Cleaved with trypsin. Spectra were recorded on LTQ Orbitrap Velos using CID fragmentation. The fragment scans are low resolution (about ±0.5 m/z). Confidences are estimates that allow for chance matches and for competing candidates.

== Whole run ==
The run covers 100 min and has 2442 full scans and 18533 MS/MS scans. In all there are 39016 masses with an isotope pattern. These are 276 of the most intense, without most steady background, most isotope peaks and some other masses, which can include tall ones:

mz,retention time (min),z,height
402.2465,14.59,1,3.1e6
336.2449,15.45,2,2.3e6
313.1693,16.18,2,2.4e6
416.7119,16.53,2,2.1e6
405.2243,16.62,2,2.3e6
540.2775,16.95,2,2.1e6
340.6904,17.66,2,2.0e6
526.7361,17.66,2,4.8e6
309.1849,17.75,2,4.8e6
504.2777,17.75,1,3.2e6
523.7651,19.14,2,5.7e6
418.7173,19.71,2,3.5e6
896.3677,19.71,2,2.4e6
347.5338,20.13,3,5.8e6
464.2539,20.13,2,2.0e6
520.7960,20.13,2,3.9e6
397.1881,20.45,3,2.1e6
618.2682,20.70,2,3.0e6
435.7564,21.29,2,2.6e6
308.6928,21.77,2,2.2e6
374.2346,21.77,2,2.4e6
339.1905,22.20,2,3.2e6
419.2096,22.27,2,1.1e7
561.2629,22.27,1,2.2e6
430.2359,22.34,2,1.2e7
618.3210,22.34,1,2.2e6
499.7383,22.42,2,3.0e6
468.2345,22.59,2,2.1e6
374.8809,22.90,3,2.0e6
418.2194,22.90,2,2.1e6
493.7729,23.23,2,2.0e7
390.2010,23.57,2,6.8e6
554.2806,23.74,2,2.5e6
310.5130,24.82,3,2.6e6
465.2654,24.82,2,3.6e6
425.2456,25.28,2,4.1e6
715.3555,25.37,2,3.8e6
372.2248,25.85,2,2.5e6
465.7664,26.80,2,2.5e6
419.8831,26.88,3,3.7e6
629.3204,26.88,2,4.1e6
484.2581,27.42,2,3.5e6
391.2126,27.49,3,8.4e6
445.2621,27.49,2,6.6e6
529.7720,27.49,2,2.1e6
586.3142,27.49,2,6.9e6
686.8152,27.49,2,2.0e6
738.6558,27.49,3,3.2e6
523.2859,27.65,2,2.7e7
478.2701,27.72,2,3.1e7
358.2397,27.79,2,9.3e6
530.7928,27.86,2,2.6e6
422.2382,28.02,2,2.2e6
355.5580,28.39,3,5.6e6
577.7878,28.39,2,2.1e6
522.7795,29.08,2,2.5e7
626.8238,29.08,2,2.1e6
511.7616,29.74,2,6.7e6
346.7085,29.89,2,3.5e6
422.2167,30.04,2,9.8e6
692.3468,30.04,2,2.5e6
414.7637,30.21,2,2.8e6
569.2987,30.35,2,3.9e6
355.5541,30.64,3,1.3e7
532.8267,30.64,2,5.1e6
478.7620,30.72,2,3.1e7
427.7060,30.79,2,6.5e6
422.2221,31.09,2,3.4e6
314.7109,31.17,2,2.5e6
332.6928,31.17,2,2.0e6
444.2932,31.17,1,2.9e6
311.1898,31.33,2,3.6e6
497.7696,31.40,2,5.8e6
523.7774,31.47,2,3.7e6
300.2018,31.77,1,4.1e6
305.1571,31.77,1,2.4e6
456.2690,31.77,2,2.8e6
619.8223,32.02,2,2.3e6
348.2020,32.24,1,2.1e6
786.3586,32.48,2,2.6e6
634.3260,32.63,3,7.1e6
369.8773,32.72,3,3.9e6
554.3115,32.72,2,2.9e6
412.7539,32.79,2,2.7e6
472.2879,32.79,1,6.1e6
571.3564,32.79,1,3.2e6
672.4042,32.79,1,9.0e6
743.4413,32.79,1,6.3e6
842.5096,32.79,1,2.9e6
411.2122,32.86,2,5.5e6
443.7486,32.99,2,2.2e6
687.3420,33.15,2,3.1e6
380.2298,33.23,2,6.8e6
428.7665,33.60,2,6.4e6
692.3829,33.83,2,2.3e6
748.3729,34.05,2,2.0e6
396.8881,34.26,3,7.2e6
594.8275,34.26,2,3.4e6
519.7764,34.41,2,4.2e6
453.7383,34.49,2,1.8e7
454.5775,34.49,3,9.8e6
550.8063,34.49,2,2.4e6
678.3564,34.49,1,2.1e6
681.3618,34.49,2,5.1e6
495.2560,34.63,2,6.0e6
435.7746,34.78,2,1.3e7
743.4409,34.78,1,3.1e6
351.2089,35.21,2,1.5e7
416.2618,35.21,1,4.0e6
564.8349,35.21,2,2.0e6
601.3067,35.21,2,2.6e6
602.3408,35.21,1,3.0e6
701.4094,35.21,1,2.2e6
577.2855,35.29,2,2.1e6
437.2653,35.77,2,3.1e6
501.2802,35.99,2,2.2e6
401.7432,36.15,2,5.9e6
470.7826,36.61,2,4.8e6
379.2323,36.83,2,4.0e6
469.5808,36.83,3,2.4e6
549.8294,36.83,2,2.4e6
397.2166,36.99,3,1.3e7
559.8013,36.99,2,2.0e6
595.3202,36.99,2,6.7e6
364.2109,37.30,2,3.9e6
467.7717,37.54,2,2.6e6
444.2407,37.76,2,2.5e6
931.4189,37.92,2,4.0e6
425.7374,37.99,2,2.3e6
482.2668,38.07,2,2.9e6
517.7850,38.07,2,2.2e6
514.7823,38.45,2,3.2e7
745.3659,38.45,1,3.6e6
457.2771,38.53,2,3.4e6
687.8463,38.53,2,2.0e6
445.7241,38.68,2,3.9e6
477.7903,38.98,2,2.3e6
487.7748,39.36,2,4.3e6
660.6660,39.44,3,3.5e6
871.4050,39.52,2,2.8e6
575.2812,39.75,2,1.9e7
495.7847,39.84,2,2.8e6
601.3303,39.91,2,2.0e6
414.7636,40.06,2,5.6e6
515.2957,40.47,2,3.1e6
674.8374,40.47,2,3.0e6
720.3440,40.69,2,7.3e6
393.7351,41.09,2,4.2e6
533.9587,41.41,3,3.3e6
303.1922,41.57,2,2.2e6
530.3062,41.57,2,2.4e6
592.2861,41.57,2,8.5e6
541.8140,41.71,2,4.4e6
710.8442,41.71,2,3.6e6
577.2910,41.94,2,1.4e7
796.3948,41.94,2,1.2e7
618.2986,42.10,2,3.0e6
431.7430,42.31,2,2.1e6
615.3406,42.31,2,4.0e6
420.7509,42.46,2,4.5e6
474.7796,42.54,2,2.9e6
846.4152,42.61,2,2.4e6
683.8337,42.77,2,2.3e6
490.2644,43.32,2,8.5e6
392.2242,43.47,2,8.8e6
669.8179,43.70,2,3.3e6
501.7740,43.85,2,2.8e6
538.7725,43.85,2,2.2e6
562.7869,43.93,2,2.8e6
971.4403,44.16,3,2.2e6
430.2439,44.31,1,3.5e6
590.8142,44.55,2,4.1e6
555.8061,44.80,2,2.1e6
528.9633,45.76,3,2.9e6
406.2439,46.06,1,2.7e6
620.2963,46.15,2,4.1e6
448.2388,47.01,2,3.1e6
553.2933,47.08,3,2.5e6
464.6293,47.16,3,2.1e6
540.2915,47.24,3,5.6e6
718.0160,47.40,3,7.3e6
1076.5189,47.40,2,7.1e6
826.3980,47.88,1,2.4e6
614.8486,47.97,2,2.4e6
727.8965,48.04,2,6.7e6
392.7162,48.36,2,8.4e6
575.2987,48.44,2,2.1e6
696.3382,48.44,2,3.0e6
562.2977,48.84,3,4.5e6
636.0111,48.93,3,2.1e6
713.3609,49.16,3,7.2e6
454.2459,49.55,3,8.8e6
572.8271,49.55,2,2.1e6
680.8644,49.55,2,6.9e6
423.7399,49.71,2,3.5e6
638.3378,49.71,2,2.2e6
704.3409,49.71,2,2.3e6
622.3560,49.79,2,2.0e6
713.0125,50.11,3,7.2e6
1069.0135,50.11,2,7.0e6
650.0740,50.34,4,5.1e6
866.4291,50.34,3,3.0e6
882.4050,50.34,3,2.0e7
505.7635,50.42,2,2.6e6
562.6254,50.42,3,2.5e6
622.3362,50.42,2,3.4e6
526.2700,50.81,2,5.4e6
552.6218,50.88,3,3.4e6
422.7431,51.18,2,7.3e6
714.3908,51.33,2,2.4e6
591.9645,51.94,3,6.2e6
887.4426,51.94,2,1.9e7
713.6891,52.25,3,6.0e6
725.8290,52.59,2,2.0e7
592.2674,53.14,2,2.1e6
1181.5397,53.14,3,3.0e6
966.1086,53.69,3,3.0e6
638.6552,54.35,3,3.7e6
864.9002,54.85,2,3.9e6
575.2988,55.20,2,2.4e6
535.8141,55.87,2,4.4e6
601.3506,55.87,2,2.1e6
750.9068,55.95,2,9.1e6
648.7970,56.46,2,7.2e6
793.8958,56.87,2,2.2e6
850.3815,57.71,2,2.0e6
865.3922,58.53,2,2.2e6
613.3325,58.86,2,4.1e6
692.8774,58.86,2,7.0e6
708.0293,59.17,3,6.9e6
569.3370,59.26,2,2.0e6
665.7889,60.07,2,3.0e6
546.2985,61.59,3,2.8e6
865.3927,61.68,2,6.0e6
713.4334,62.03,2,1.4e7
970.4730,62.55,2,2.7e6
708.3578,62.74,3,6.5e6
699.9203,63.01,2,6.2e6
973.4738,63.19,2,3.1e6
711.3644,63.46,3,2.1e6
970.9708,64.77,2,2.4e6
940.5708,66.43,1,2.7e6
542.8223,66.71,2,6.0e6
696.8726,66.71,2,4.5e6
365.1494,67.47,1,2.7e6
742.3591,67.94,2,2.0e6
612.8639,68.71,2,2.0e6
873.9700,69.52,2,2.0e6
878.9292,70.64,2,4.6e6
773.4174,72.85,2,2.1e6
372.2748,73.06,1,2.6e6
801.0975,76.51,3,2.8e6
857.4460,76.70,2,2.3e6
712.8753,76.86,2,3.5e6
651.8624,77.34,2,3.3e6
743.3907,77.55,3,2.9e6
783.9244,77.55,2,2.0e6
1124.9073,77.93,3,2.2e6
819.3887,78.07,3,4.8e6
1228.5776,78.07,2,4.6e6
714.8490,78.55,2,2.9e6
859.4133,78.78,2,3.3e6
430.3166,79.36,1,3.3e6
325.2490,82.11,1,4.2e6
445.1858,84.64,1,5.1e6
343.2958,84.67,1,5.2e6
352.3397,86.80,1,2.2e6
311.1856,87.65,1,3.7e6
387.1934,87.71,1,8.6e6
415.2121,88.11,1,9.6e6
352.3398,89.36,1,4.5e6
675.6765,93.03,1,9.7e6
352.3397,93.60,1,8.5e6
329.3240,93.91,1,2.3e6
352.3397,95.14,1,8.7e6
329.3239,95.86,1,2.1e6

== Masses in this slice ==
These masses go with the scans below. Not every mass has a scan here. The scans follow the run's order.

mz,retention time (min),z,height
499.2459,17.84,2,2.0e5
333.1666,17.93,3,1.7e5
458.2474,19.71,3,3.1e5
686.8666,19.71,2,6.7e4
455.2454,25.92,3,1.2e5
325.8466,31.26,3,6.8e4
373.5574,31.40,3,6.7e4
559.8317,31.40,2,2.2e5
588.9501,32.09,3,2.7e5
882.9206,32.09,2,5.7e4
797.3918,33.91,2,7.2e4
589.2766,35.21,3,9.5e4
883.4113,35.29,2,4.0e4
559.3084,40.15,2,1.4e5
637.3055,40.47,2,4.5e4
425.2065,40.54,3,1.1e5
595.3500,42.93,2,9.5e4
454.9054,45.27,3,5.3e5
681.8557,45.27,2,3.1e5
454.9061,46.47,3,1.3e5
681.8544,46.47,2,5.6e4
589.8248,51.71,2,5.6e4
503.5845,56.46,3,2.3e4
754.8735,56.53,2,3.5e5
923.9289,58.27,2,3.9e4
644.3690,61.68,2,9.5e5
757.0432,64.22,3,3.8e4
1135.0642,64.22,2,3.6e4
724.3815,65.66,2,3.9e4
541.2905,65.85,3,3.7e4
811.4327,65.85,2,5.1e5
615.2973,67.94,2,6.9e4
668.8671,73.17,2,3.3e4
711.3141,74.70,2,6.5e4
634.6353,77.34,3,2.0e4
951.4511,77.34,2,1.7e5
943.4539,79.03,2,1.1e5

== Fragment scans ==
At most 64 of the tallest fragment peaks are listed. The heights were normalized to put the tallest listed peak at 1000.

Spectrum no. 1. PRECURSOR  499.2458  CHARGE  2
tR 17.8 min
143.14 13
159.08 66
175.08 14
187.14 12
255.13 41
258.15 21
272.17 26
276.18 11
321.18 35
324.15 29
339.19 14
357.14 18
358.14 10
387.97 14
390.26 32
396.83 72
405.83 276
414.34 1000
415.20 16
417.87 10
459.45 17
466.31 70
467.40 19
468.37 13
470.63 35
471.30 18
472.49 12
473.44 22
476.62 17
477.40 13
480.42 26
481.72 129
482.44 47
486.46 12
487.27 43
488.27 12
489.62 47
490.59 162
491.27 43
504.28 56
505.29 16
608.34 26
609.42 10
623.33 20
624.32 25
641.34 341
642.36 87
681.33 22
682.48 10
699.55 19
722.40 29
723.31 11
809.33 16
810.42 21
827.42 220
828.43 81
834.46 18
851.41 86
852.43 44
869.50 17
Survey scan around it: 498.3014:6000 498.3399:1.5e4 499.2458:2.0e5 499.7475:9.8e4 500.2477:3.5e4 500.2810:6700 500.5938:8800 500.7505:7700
Peak assignments:
- y3, 390.26
- y4, 504.28
- y5, 641.34
- y5++, 321.18
- y6, 827.42
- y6++, 414.34
- b5, 608.34
- b6, 722.40
- b7, 851.41
- y2-H2O, 258.15
- y4-NH3, 487.27
- y5-NH3, 624.32
- y6-NH3, 810.42
- a4, 466.31
- parent-H2O++, 490.59
- immonium W, 159.08
- y4-NH3 isotope, 488.27
- y4 isotope, 505.29
- b5 isotope, 609.42
- y5 isotope, 642.36
- b6 isotope, 723.31
- y6 isotope, 828.43
- b7 isotope, 852.43
Best candidate: GIWHNNEK [confident, 98%]

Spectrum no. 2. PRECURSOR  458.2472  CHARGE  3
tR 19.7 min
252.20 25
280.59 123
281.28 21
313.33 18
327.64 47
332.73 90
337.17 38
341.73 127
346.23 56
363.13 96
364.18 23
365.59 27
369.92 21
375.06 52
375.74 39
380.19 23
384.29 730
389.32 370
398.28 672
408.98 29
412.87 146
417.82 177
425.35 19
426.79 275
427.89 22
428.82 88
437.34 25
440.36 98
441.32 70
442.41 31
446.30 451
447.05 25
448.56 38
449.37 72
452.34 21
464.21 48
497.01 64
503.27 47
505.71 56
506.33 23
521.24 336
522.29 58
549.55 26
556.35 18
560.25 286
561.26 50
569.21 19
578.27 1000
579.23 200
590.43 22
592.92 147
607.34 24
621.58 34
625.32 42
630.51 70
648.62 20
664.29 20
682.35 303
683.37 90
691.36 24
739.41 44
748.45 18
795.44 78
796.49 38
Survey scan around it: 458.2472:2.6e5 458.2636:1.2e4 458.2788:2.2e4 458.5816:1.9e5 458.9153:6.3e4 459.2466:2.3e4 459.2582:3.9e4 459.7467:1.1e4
Peak assignments:
- y3, 363.13
- y5, 521.24
- y6, 578.27
- y7, 691.36
- y8, 748.45
- y14++, 630.51
- b4, 384.29
- b7, 625.32
- b8, 682.35
- b8++, 341.73
- b9, 795.44
- b9++, 398.28
- b10++, 426.79
- b12++, 505.71
- y5-H2O, 503.27
- y6-H2O, 560.25
- y13-H2O++, 592.92
- b7-H2O, 607.34
- b8-H2O++, 332.73
- b9-H2O++, 389.32
- b10-H2O++, 417.82
- y3 isotope, 364.18
- y5 isotope, 522.29
- y6 isotope, 579.23
- b8 isotope, 683.37
- b9 isotope, 796.49
Best candidate: IGRGPGSGLGGTSTR [confident, 99%]

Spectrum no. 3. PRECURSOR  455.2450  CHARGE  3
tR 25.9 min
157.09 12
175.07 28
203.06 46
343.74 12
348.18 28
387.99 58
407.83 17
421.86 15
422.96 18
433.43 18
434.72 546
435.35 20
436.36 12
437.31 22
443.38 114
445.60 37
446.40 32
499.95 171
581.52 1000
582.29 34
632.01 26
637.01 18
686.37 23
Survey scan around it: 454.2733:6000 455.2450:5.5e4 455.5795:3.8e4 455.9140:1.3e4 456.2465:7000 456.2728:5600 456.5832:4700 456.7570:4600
Peak assignments:
- y6, 686.37
- y8++, 443.38
- y9++, 499.95
- y10++, 581.52
- y11++, 632.01
- b2, 203.06
- b3-H2O, 348.18
- y8-NH3++ or y8-H2O++, 434.72
Best candidate: TTYIAKPGEVER [confident, 99%]

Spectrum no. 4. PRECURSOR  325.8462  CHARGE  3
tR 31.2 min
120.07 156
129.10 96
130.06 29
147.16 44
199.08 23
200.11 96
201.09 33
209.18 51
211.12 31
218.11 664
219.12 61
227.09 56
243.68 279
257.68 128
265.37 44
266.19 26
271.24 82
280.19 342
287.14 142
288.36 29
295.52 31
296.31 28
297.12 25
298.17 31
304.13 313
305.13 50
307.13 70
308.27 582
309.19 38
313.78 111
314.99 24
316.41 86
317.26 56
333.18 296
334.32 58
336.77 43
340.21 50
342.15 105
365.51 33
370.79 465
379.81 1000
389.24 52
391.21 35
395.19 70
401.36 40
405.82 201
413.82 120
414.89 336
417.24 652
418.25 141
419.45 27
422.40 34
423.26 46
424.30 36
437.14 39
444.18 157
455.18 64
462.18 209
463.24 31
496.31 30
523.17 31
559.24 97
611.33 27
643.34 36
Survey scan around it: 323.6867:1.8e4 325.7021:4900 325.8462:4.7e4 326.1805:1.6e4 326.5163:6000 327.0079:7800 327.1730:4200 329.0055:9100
Peak assignments:
- y1, 147.16
- y2, 218.11
- y3, 333.18
- y4, 462.18
- y5, 559.24
- y5++, 280.19
- y6++, 336.77
- y7++, 414.89
- b2, 304.13
- b3, 417.24
- b4++, 257.68
- b5, 643.34
- b6++, 379.81
- y1-H2O, 129.10
- y2-H2O, 200.11
- y4-H2O, 444.18
- y7-H2O++, 405.82
- b2-NH3, 287.14
- b4-H2O, 496.31
- b6-H2O++, 370.79
- a3, 389.24
- immonium F, 120.07
- b3 isotope, 418.25
- y4 isotope, 463.24
Best candidate: FRLPEDAK [confident, 99%]

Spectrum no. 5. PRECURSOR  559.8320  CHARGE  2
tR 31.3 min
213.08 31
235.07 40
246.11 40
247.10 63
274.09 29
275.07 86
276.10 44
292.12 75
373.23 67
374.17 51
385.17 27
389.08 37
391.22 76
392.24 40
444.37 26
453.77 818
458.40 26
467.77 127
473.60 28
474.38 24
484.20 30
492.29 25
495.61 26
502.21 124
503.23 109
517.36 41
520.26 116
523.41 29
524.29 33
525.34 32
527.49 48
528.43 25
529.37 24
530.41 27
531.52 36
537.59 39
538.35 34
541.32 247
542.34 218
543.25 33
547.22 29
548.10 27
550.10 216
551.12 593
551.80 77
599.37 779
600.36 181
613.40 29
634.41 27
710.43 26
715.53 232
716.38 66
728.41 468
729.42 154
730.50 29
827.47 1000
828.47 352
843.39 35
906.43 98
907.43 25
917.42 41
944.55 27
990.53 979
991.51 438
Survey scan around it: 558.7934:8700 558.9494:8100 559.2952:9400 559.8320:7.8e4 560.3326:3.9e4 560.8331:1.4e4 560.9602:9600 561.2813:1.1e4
Peak assignments:
- y2, 276.10
- y5, 599.37
- y6, 728.41
- y7, 827.47
- y8, 990.53
- b2, 292.12
- b3, 391.22
- b4, 520.26
- b7, 843.39
- b8, 944.55
- y4-H2O, 484.20
- y6-H2O, 710.43
- b2-H2O, 274.09
- b2-NH3, 275.07
- b3-H2O, 373.23
- a4, 492.29
- b4-H2O or y4, 502.21
- parent-H2O++, 551.12
- y5 isotope, 600.36
- y6 isotope, 729.42
- y7 isotope, 828.47
- y8 isotope, 991.51
Best candidate: KYVEPLITR [confident, 99%]

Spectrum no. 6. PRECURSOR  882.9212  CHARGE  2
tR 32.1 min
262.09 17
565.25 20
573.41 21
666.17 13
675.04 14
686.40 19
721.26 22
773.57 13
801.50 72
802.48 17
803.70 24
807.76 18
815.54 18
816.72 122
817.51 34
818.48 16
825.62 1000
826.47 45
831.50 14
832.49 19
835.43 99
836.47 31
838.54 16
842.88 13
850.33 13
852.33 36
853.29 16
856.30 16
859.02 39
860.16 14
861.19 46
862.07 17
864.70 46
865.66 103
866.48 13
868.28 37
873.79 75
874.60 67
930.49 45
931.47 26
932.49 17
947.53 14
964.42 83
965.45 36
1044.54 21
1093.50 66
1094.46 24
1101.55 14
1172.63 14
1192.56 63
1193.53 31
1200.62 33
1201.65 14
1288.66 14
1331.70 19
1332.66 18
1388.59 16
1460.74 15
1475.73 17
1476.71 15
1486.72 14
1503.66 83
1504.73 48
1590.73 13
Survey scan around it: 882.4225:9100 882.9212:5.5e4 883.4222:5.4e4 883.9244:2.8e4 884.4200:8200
Peak assignments:
- y5, 565.25
- y7, 721.26
- y8, 835.43
- y9, 964.42
- y10, 1093.50
- y11, 1192.56
- y15++, 825.62
- b5, 573.41
- b7, 801.50
- b8, 930.49
- b9, 1044.54
- b10, 1101.55
- b11, 1200.62
- b14, 1503.66
- b15, 1590.73
- y15-H2O++, 816.72
- b7 isotope, 802.48
- y8 isotope, 836.47
- b8 isotope, 931.47
- y9 isotope, 965.45
- y10 isotope, 1094.46
- y11 isotope, 1193.53
- b11 isotope, 1201.65
- b14 isotope, 1504.73
Best candidate: DSTIRVEENGVSSESR [confident, 99%]

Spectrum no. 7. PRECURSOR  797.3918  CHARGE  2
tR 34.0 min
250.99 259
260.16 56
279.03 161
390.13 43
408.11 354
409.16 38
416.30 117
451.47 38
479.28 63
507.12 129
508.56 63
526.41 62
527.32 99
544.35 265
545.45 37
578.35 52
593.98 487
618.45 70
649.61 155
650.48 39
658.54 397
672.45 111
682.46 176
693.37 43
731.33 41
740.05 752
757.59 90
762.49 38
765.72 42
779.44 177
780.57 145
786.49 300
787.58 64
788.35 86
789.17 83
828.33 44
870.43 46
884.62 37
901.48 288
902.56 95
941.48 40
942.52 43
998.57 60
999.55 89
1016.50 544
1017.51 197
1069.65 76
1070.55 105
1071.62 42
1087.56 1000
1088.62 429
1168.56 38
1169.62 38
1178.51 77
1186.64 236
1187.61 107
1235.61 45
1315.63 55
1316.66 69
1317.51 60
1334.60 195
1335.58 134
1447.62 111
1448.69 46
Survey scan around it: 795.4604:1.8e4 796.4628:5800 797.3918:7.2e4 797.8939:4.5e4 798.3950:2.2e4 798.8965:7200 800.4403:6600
Peak assignments:
- y2, 260.16
- y4, 416.30
- y5, 544.35
- y6, 672.45
- y7, 786.49
- y8, 901.48
- y8++, 451.47
- y9, 1016.50
- y10, 1087.56
- y11, 1186.64
- y11++, 593.98
- y12, 1315.63
- y12++, 658.54
- y13++, 740.05
- b2, 279.03
- b3, 408.11
- b4, 507.12
- b5, 578.35
- b6, 693.37
- b10, 1178.51
- b11, 1235.61
- b12, 1334.60
- b13, 1447.62
- y5-H2O, 526.41
- y5-NH3, 527.32
- y8-NH3, 884.62
- y9-H2O, 998.57
- y9-NH3, 999.55
- y10-H2O, 1069.65
- y10-NH3, 1070.55
- y11-H2O, 1168.56
- y11-NH3, 1169.62
- b3-H2O, 390.13
- b12-H2O, 1316.66
- a2, 250.99
- a4, 479.28
- parent-H2O++, 788.35
- b3 isotope, 409.16
- y5 isotope, 545.45
- y7 isotope, 787.58
- y8 isotope, 902.56
- y9 isotope, 1017.51
- y10-NH3 isotope, 1071.62
- y10 isotope, 1088.62
- y11 isotope, 1187.61
- b12 isotope, 1335.58
- b13 isotope, 1448.69
Best candidate: DYEVADDNKQGVIK [confident, 99%]

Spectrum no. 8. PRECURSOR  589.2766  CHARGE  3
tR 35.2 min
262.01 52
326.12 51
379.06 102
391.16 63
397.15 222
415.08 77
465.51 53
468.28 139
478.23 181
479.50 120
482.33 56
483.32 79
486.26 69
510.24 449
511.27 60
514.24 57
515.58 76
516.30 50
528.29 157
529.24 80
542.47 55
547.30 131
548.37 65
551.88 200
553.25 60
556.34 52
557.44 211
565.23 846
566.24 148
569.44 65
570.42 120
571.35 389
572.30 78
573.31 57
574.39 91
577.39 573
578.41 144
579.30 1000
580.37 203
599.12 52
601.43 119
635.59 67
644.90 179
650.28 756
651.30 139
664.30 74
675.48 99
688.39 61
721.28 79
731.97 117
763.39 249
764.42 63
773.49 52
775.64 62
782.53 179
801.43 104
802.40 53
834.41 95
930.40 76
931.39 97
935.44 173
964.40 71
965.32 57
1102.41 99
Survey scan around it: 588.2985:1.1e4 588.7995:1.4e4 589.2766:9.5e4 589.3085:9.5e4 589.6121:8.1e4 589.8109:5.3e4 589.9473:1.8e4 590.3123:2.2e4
Compared with scan 6, the neutral mass is about 0.98 Da heavier. Shared peaks include scan 6's b7, b8, y5 and y7.
Peak assignments:
- y2, 262.01
- y3, 391.16
- y4, 478.23
- y5, 565.23
- y6, 664.30
- y7, 721.28
- y9++, 483.32
- y12++, 675.48
- y13++, 731.97
- y14++, 782.53
- b7, 801.43
- b8, 930.40
- b10, 1102.41
- b10++, 551.88
- b11++, 601.43
- b12++, 644.90
- b13++, 688.39
- y5-H2O, 547.30
- b5-NH3, 556.34
- y5 isotope, 566.24
- b7 isotope, 802.40
Best candidate: DSTIRVEEN[Deamidated]GVSSESR [fairly confident, 95%]

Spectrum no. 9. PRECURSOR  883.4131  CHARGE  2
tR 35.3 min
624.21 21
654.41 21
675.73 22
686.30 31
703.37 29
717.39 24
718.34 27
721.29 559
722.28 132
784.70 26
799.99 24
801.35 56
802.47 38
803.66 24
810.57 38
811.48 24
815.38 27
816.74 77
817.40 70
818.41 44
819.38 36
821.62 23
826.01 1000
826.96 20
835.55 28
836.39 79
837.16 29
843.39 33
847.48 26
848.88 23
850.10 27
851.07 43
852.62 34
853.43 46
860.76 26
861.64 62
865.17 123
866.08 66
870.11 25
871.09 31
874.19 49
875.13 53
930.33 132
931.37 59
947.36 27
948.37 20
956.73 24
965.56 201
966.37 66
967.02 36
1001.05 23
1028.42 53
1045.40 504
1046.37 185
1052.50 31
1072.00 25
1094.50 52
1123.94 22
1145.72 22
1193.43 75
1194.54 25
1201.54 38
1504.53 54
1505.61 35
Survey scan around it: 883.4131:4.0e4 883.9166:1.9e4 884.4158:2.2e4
Same neutral mass as scan 8, in a different charge state and at about the same time. The peaks in common include that scan's b7, b8 and y7.
Peak assignments:
- y7, 721.29
- y8, 836.39
- y9, 965.56
- y10, 1094.50
- y11, 1193.43
- y15++, 826.01
- b7, 801.35
- b8, 930.33
- b9, 1045.40
- b11, 1201.54
- b14, 1504.53
- y7-H2O, 703.37
- y9-H2O, 947.36
- b6-H2O, 654.41
- b9-NH3, 1028.42
- y7 isotope, 722.28
- b8 isotope, 931.37
- y9 isotope, 966.37
- b9 isotope, 1046.37
- y11 isotope, 1194.54
- b14 isotope, 1505.61
Best candidate: DSTIRVEEN[Deamidated]GVSSESR [confident, 99%]

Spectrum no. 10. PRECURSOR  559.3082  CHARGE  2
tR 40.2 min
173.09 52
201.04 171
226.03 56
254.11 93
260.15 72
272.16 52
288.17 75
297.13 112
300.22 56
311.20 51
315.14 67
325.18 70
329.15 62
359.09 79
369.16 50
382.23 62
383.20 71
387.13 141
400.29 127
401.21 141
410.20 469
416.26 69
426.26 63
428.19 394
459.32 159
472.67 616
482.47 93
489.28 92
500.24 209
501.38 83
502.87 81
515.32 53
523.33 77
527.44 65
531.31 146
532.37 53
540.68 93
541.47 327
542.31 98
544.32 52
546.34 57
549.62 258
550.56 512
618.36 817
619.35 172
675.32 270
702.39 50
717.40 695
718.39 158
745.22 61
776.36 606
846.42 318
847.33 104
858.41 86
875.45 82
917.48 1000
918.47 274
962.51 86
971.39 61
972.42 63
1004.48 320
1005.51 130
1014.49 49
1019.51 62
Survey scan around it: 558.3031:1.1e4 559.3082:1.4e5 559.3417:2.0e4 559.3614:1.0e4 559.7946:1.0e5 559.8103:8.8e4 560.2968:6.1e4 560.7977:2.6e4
Peak assignments:
- y2, 260.15
- y4, 416.26
- y5, 531.31
- y6, 618.36
- y7, 717.40
- y8, 846.42
- y9, 917.48
- y9++, 459.32
- y10, 1004.48
- y10++, 502.87
- b2, 201.04
- b3, 272.16
- b4, 401.21
- b5, 500.24
- b7, 702.39
- b9, 858.41
- b10, 971.39
- b3-H2O, 254.11
- b4-H2O, 383.20
- a2, 173.09
- parent-H2O++, 550.56
- b5 isotope, 501.38
- y5 isotope, 532.37
- y6 isotope, 619.35
- y7 isotope, 718.39
- y8 isotope, 847.33
- y9 isotope, 918.47
- y10 isotope, 1005.51
Best candidate: ISAEVSDGVLK [confident, 99%]

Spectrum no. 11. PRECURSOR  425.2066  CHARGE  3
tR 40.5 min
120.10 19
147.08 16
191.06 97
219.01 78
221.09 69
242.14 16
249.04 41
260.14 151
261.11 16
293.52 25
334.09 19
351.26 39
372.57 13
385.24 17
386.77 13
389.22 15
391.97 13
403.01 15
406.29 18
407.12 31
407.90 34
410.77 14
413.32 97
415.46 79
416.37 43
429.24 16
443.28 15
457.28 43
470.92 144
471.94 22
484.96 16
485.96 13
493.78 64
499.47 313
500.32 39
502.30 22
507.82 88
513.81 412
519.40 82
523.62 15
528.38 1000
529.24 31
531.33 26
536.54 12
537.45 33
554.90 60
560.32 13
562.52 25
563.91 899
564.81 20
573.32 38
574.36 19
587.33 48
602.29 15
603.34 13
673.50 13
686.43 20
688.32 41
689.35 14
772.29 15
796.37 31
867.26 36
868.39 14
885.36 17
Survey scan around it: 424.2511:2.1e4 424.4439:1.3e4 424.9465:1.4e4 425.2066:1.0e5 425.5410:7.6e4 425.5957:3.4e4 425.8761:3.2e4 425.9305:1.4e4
Peak assignments:
- y2, 260.14
- y4, 502.30
- y5, 573.32
- y6, 688.32
- y7++, 413.32
- y8++, 470.92
- y9++, 528.38
- y10++, 563.91
- b2, 219.01
- b5++, 293.52
- b6++, 351.26
- b9++, 507.82
- y9-H2O++, 519.40
- a2, 191.06
- y5 isotope, 574.36
- y6 isotope, 689.35
Best candidate: FADDHDALEIK [confident, 99%]

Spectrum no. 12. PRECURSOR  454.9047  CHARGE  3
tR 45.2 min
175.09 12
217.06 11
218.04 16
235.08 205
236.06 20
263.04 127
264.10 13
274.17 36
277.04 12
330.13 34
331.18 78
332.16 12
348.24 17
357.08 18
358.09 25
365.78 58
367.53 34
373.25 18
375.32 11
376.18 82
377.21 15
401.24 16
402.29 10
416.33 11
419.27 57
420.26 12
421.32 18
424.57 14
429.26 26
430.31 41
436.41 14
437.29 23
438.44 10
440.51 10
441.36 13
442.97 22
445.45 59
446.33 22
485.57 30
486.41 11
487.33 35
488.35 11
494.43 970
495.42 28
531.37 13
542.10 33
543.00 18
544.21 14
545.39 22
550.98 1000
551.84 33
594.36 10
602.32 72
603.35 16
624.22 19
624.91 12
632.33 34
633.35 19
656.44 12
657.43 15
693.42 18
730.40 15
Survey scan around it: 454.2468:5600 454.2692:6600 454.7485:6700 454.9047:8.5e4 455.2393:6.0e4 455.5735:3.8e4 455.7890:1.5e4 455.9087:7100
Peak assignments:
- y2, 274.17
- y4, 487.33
- y5, 602.32
- y6++, 365.78
- y9++, 494.43
- y10++, 550.98
- b2, 263.04
- b3, 376.18
- b10++, 545.39
- b3-H2O, 358.09
- b4-H2O, 429.26
- a2, 235.08
- a4, 419.27
- b3 isotope, 377.21
- y4 isotope, 488.35
- y5 isotope, 603.35
Best candidate: N[Deamidated]FLAGEKDNVVR [confident, 98%]

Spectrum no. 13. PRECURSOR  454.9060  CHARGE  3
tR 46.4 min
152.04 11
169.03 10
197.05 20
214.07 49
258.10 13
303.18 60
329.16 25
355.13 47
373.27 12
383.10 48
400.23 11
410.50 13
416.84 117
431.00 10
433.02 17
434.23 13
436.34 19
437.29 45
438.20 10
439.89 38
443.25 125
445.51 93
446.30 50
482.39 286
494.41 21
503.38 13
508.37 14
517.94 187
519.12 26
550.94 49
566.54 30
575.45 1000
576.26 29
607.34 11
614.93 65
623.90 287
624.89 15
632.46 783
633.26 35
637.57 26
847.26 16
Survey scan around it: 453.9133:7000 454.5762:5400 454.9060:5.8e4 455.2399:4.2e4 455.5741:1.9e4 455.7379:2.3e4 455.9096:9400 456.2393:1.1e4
Peak assignments:
- y2, 303.18
- y7++, 416.84
- y8++, 482.39
- y9++, 517.94
- y10++, 575.45
- b2, 214.07
- b3, 329.16
- b4-NH3, 383.10
- y11++ or y5, 632.46
Best candidate: VNDAMSLLTDKR [confident, 99%]

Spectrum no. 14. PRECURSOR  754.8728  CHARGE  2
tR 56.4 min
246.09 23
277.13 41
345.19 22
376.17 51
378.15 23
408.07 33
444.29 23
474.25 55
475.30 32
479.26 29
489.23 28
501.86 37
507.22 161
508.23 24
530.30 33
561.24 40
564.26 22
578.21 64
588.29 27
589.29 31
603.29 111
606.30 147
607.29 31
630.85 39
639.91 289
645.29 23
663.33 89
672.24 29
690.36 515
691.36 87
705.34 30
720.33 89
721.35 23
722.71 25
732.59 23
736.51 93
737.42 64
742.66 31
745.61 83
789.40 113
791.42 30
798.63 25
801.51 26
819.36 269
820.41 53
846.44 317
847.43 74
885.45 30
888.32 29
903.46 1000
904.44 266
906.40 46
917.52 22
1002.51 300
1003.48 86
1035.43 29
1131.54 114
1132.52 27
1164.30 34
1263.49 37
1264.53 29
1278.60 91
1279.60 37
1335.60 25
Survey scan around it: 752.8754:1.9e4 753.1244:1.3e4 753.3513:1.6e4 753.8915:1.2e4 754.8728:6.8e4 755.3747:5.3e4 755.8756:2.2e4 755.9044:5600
Peak assignments:
- y2, 246.09
- y3, 345.19
- y4, 474.25
- y5, 603.29
- y6, 690.36
- y7, 789.40
- y8, 846.44
- y9, 903.46
- y10, 1002.51
- y10++, 501.86
- y11, 1131.54
- y12, 1278.60
- y12++, 639.91
- y13++, 705.34
- b3, 378.15
- b4, 507.22
- b5, 606.30
- b6, 663.33
- b7, 720.33
- b8, 819.36
- b9, 906.40
- b10, 1035.43
- b12, 1263.49
- y6-H2O, 672.24
- y9-H2O, 885.45
- b4-H2O, 489.23
- b5-H2O, 588.29
- b5-NH3, 589.29
- b6-H2O, 645.29
- b8-H2O, 801.51
- b9-H2O, 888.32
- a4, 479.26
- a5, 578.21
- a8, 791.42
- b4 isotope, 508.23
- b5 isotope, 607.29
- y6 isotope, 691.36
- b7 isotope, 721.35
- b8 isotope, 820.41
- y8 isotope, 847.43
- y9 isotope, 904.44
- y10 isotope, 1003.48
- y11 isotope, 1132.52
- b12 isotope, 1264.53
- y12 isotope, 1279.60
Best candidate: VMFEVGGVSEEVAR [confident, 99%]

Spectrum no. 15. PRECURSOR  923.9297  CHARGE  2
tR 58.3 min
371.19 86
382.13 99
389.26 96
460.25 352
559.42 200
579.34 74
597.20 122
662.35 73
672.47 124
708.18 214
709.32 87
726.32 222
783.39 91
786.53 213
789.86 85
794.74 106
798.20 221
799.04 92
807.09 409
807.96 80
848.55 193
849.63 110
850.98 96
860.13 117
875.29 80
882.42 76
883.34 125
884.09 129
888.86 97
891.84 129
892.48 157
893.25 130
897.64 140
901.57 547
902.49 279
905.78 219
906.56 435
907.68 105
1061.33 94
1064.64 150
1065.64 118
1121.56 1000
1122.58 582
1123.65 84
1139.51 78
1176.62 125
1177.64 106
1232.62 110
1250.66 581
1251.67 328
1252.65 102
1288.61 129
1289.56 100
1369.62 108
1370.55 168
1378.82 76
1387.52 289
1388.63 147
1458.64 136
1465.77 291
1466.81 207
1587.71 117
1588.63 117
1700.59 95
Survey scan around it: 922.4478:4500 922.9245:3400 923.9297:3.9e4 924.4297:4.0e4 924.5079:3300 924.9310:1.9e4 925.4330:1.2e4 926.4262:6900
Peak assignments:
- y3, 389.26
- y4, 460.25
- y5, 559.42
- y6, 672.47
- y7, 786.53
- y8, 901.57
- y9, 1064.64
- y10, 1121.56
- y11, 1250.66
- y12, 1378.82
- y13, 1465.77
- y14++, 807.09
- b3, 382.13
- b5, 597.20
- b6, 726.32
- b7, 783.39
- b9, 1061.33
- b11, 1288.61
- b12, 1387.52
- b13, 1458.64
- b14, 1587.71
- y3-H2O, 371.19
- y11-H2O, 1232.62
- b5-H2O, 579.34
- b12-H2O, 1369.62
- b12-NH3, 1370.55
- y8 isotope, 902.49
- y9 isotope, 1065.64
- y10 isotope, 1122.58
- y11 isotope, 1251.67
- b11 isotope, 1289.56
- b12 isotope, 1388.63
- y13 isotope, 1466.81
- b14 isotope, 1588.63
Best candidate: AYM[Oxidation]SQEGYDNLVAELK [confident, 99%]

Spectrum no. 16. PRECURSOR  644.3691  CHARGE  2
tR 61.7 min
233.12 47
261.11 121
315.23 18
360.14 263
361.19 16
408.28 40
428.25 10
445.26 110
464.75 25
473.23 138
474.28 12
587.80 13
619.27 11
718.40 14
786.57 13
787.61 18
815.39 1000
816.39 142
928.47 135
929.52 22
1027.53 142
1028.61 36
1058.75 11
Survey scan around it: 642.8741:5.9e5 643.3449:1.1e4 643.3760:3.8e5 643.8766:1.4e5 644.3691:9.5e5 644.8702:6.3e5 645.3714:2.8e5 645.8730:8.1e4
Peak assignments:
- y7, 815.39
- y7++, 408.28
- y8, 928.47
- y8++, 464.75
- y9, 1027.53
- b2, 261.11
- b3, 360.14
- b4, 473.23
- a2, 233.12
- a4, 445.26
- b3 isotope, 361.19
- b4 isotope, 474.28
- y7 isotope, 816.39
- y8 isotope, 929.52
- y9 isotope, 1028.61
Best candidate: IFVIPVEDTVR [confident, 99%]

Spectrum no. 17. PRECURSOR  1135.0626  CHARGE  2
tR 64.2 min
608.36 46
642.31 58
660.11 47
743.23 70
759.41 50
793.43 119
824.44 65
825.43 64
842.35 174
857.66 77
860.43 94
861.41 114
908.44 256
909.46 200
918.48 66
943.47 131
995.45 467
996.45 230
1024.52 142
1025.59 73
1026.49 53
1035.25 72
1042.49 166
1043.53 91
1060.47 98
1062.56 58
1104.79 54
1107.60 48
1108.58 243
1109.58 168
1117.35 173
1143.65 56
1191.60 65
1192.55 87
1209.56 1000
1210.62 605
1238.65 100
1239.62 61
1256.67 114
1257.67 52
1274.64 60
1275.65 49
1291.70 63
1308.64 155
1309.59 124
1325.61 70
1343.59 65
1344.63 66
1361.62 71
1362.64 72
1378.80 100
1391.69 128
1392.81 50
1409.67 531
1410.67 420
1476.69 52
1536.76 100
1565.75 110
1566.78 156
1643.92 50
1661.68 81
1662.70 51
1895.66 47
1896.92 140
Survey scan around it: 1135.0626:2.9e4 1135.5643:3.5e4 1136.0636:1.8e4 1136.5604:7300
Peak assignments:
- y5, 608.36
- y7, 793.43
- y8, 908.44
- y9, 995.45
- y10, 1108.58
- y11, 1209.56
- y12, 1308.64
- y13, 1409.67
- y15, 1565.75
- b9, 860.43
- b11, 1060.47
- b13, 1274.64
- b14, 1361.62
- b15, 1476.69
- b17, 1661.68
- y11-H2O, 1191.60
- y11-NH3, 1192.55
- y12-NH3, 1291.70
- y13-H2O, 1391.69
- b8-H2O, 743.23
- b9-H2O, 842.35
- b10-H2O, 943.47
- b11-H2O, 1042.49
- b12-H2O, 1143.65
- b13-H2O, 1256.67
- b14-H2O, 1343.59
- b14-NH3, 1344.63
- y9 isotope, 996.45
- b11-H2O isotope, 1043.53
- y10 isotope, 1109.58
- y11 isotope, 1210.62
- b13-H2O isotope, 1257.67
- b13 isotope, 1275.65
- y12 isotope, 1309.59
- b14 isotope, 1362.64
- y13-H2O isotope, 1392.81
- y13 isotope, 1410.67
- b17 isotope, 1662.70
Best candidate: TVSEATDGVTVTLSN[Deamidated]GQSFNIK [confident, 98%]

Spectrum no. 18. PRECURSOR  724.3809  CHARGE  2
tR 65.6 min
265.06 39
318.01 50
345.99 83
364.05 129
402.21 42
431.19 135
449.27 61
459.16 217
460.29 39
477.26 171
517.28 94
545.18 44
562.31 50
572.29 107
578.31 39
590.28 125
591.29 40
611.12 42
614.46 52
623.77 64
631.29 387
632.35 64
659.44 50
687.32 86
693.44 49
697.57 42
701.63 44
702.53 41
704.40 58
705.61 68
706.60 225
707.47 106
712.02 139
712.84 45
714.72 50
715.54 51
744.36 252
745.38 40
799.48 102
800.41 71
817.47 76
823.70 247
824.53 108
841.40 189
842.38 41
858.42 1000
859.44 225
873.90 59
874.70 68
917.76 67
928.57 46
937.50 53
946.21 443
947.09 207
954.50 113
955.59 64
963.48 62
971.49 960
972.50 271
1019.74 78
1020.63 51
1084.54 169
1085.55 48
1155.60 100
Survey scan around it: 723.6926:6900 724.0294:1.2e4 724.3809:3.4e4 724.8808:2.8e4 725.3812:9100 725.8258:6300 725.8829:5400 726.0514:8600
Peak assignments:
- y3, 402.21
- y4, 517.28
- y5, 631.29
- y6, 744.36
- y7, 858.42
- y8, 971.49
- y9, 1084.54
- y10, 1155.60
- y10++, 578.31
- b3, 364.05
- b4, 477.26
- b5, 590.28
- b6, 704.40
- b7, 817.47
- y7-NH3, 841.40
- y8-NH3, 954.50
- b3-H2O, 345.99
- b4-H2O, 459.16
- b5-H2O, 572.29
- b6-NH3, 687.32
- b7-H2O, 799.48
- a2, 265.06
- a4, 449.27
- a5, 562.31
- parent-H2O++, 715.54
- b4-H2O isotope, 460.29
- b5 isotope, 591.29
- y5 isotope, 632.35
- y6 isotope, 745.38
- y7-NH3 isotope, 842.38
- y7 isotope, 859.44
- y8-NH3 isotope, 955.59
- y8 isotope, 972.50
- y9 isotope, 1085.55
Best candidate: EYAIINLNDLNR [confident, 99%]

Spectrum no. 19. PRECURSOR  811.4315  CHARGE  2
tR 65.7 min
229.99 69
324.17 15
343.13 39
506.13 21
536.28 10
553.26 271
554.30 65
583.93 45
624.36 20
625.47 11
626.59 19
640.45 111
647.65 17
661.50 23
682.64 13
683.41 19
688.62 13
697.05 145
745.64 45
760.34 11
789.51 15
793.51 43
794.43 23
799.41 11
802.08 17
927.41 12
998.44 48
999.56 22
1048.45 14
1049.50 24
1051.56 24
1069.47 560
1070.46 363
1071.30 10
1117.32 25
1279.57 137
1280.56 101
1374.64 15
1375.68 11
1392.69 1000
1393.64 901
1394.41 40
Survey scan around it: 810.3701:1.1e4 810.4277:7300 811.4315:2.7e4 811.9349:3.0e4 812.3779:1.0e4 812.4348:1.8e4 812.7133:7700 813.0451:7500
Peak assignments:
- y2, 229.99
- y3, 343.13
- y5, 553.26
- y6, 624.36
- b8, 927.41
- b9, 998.44
- b10, 1069.47
- b11++, 583.93
- b12, 1279.57
- b12++, 640.45
- b13, 1392.69
- b13++, 697.05
- b10-H2O, 1051.56
- b13-H2O, 1374.64
- y5 isotope, 554.30
- y6 isotope, 625.47
- b9 isotope, 999.56
- b10 isotope, 1070.46
- b12 isotope, 1280.56
- b13 isotope, 1393.64
Best candidate: FVDVIHTDAAPIIPN [confident, 99%]

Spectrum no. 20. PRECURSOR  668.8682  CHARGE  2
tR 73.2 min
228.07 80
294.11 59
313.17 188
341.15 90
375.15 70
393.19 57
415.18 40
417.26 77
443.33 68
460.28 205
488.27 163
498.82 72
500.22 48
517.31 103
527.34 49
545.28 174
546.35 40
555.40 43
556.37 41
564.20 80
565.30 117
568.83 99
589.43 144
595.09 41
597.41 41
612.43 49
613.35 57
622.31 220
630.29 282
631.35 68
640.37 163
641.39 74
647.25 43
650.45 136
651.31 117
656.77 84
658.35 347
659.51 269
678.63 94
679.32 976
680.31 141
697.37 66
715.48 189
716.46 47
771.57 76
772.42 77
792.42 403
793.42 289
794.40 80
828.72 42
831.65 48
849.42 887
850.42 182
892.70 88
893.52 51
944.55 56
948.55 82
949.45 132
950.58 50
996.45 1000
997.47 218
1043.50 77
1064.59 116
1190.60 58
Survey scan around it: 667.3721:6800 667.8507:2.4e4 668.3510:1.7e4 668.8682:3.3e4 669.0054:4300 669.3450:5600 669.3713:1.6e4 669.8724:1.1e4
Peak assignments:
- y2, 294.11
- y3, 393.19
- y5, 565.30
- y6, 622.31
- y7, 679.32
- y8, 792.42
- y9, 849.42
- y10, 996.45
- y10++, 498.82
- y11++, 555.40
- y13++, 612.43
- b3, 228.07
- b4, 341.15
- b5, 488.27
- b6, 545.28
- b7, 658.35
- b8, 715.48
- b9, 772.42
- b11, 944.55
- b12, 1043.50
- b13, 1190.60
- y3-H2O, 375.15
- b6-H2O, 527.34
- b7-H2O, 640.37
- b8-H2O, 697.37
- a4, 313.17
- a5, 460.28
- a6, 517.31
- b6 isotope, 546.35
- y7 isotope, 680.31
- b8 isotope, 716.46
- y9 isotope, 850.42
- y10 isotope, 997.47
Best candidate: LGGIFGIGGGDVFK [confident, 99%]

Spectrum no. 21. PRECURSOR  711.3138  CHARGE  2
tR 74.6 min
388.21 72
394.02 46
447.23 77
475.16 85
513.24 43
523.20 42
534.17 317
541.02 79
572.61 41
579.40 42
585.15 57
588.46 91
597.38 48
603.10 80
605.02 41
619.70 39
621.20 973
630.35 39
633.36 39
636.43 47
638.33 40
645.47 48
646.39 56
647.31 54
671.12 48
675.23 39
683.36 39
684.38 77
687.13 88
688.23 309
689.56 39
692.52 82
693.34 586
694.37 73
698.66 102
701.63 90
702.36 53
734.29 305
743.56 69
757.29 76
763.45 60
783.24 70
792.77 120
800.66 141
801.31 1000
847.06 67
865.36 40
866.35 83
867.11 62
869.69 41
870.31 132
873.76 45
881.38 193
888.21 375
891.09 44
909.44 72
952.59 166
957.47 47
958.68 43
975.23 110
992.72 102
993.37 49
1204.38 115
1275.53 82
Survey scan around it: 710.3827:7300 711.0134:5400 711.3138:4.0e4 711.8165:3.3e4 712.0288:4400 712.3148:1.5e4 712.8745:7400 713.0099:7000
Peak assignments:
- y4, 447.23
- y5, 534.17
- y6, 621.20
- y7, 734.29
- y8, 881.38
- b3, 394.02
- b4, 541.02
- b5, 688.23
- b6, 801.31
- b7, 888.21
- b8, 975.23
- b10, 1204.38
- b11, 1275.53
- y6-H2O, 603.10
- b4-H2O, 523.20
- b6-H2O, 783.24
- b7-H2O, 870.31
- b8-H2O, 957.47
- parent-H2O++, 702.36
Best candidate: YDDFFLSSTQAQ [confident, 99%]

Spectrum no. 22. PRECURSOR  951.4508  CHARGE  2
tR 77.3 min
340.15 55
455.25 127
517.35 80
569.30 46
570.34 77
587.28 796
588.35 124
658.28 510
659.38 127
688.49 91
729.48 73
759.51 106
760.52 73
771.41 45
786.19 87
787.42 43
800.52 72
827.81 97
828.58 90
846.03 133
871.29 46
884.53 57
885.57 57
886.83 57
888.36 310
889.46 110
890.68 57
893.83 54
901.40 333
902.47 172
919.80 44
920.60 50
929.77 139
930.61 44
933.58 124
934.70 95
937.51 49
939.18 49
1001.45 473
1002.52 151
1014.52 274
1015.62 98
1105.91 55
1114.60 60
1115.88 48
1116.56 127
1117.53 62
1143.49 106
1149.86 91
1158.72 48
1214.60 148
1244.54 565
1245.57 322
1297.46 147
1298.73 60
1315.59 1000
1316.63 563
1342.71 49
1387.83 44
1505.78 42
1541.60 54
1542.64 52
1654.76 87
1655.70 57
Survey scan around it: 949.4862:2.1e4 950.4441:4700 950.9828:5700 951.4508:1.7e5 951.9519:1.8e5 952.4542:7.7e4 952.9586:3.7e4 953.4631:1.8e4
Peak assignments:
- y5, 587.28
- y6, 658.28
- y7, 786.19
- y8, 901.40
- y9, 1014.52
- y10, 1143.49
- y11, 1214.60
- y12, 1342.71
- b5, 688.49
- b6, 759.51
- b7, 888.36
- b8, 1001.45
- b9, 1116.56
- b10, 1244.54
- b11, 1315.59
- b13, 1541.60
- b14, 1654.76
- y5-H2O, 569.30
- y5-NH3, 570.34
- b7-NH3, 871.29
- b11-NH3, 1298.73
- y5 isotope, 588.35
- y6 isotope, 659.38
- b7 isotope, 889.46
- y8 isotope, 902.47
- b8 isotope, 1002.52
- y9 isotope, 1015.62
- b9 isotope, 1117.53
- b10 isotope, 1245.57
- b11 isotope, 1316.63
- b13 isotope, 1542.64
- b14 isotope, 1655.70
Best candidate: IWM[Oxidation]LQAELDQAPEIDN [confident, 98%]

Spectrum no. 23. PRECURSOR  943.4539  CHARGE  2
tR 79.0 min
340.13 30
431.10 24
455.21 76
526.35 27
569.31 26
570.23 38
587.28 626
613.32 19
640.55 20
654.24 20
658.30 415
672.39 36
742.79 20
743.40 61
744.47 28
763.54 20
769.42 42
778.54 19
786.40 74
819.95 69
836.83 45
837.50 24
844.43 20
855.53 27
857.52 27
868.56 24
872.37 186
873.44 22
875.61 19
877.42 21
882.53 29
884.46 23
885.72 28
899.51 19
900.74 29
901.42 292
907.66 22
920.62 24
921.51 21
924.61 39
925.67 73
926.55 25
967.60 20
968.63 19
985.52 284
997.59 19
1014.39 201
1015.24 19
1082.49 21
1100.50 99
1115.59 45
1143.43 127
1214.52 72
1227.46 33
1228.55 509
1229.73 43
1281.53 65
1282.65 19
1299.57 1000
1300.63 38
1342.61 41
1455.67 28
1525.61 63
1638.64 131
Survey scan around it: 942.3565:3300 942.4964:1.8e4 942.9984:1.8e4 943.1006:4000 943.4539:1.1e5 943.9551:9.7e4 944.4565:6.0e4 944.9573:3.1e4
Compared with scan 22, the neutral mass is about 15.99 Da lighter. Recurring here: that scan's y5, y6, y7, y8, y9, y10, y11 and y12. Moved by the same mass: that scan's b5 to 672.39, b6 to 743.40, b7 to 872.37, b8 to 985.52, b9 to 1100.50.
Peak assignments:
- y5, 587.28
- y6, 658.30
- y7, 786.40
- y8, 901.42
- y9, 1014.39
- y10, 1143.43
- y11, 1214.52
- y12, 1342.61
- y13, 1455.67
- b3, 431.10
- b5, 672.39
- b6, 743.40
- b7, 872.37
- b8, 985.52
- b9, 1100.50
- b10, 1228.55
- b11, 1299.57
- b13, 1525.61
- b14, 1638.64
- y5-H2O, 569.31
- y5-NH3, 570.23
- b4-H2O, 526.35
- b5-H2O, 654.24
- b9-H2O, 1082.49
- b11-H2O, 1281.53
- a7, 844.43
- b6 isotope, 744.47
- b7 isotope, 873.44
- y9 isotope, 1015.24
- b10 isotope, 1229.73
- b11 isotope, 1300.63
Best candidate: IWMLQAELDQAPEIDN [confident, 99%]

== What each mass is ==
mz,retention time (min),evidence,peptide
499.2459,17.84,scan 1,GIWHNNEK
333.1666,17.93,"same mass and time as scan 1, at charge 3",GIWHNNEK
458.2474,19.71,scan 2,IGRGPGSGLGGTSTR
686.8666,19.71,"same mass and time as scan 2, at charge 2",IGRGPGSGLGGTSTR
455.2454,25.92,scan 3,TTYIAKPGEVER
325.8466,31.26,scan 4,FRLPEDAK
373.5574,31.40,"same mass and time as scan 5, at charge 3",KYVEPLITR
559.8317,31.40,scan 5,KYVEPLITR
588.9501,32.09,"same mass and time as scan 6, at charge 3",DSTIRVEENGVSSESR
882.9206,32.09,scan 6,DSTIRVEENGVSSESR
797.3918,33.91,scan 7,DYEVADDNKQGVIK
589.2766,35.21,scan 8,DSTIRVEEN[Deamidated]GVSSESR
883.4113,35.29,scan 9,DSTIRVEEN[Deamidated]GVSSESR
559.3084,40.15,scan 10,ISAEVSDGVLK
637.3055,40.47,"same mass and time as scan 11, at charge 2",FADDHDALEIK
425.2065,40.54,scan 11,FADDHDALEIK
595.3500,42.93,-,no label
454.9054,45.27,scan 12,N[Deamidated]FLAGEKDNVVR
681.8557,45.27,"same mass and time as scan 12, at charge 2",N[Deamidated]FLAGEKDNVVR
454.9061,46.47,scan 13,VNDAMSLLTDKR
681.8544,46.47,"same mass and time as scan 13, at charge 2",VNDAMSLLTDKR
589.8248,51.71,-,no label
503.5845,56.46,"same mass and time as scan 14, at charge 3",VMFEVGGVSEEVAR
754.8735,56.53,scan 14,VMFEVGGVSEEVAR
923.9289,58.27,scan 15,AYM[Oxidation]SQEGYDNLVAELK
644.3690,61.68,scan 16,IFVIPVEDTVR
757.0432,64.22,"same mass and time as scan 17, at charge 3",TVSEATDGVTVTLSN[Deamidated]GQSFNIK
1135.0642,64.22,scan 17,TVSEATDGVTVTLSN[Deamidated]GQSFNIK
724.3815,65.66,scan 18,EYAIINLNDLNR
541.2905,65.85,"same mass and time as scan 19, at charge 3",FVDVIHTDAAPIIPN
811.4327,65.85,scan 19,FVDVIHTDAAPIIPN
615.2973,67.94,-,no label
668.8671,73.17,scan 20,LGGIFGIGGGDVFK
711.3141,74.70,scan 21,YDDFFLSSTQAQ
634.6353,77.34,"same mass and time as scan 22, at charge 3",IWM[Oxidation]LQAELDQAPEIDN
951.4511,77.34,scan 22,IWM[Oxidation]LQAELDQAPEIDN
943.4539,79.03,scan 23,IWMLQAELDQAPEIDN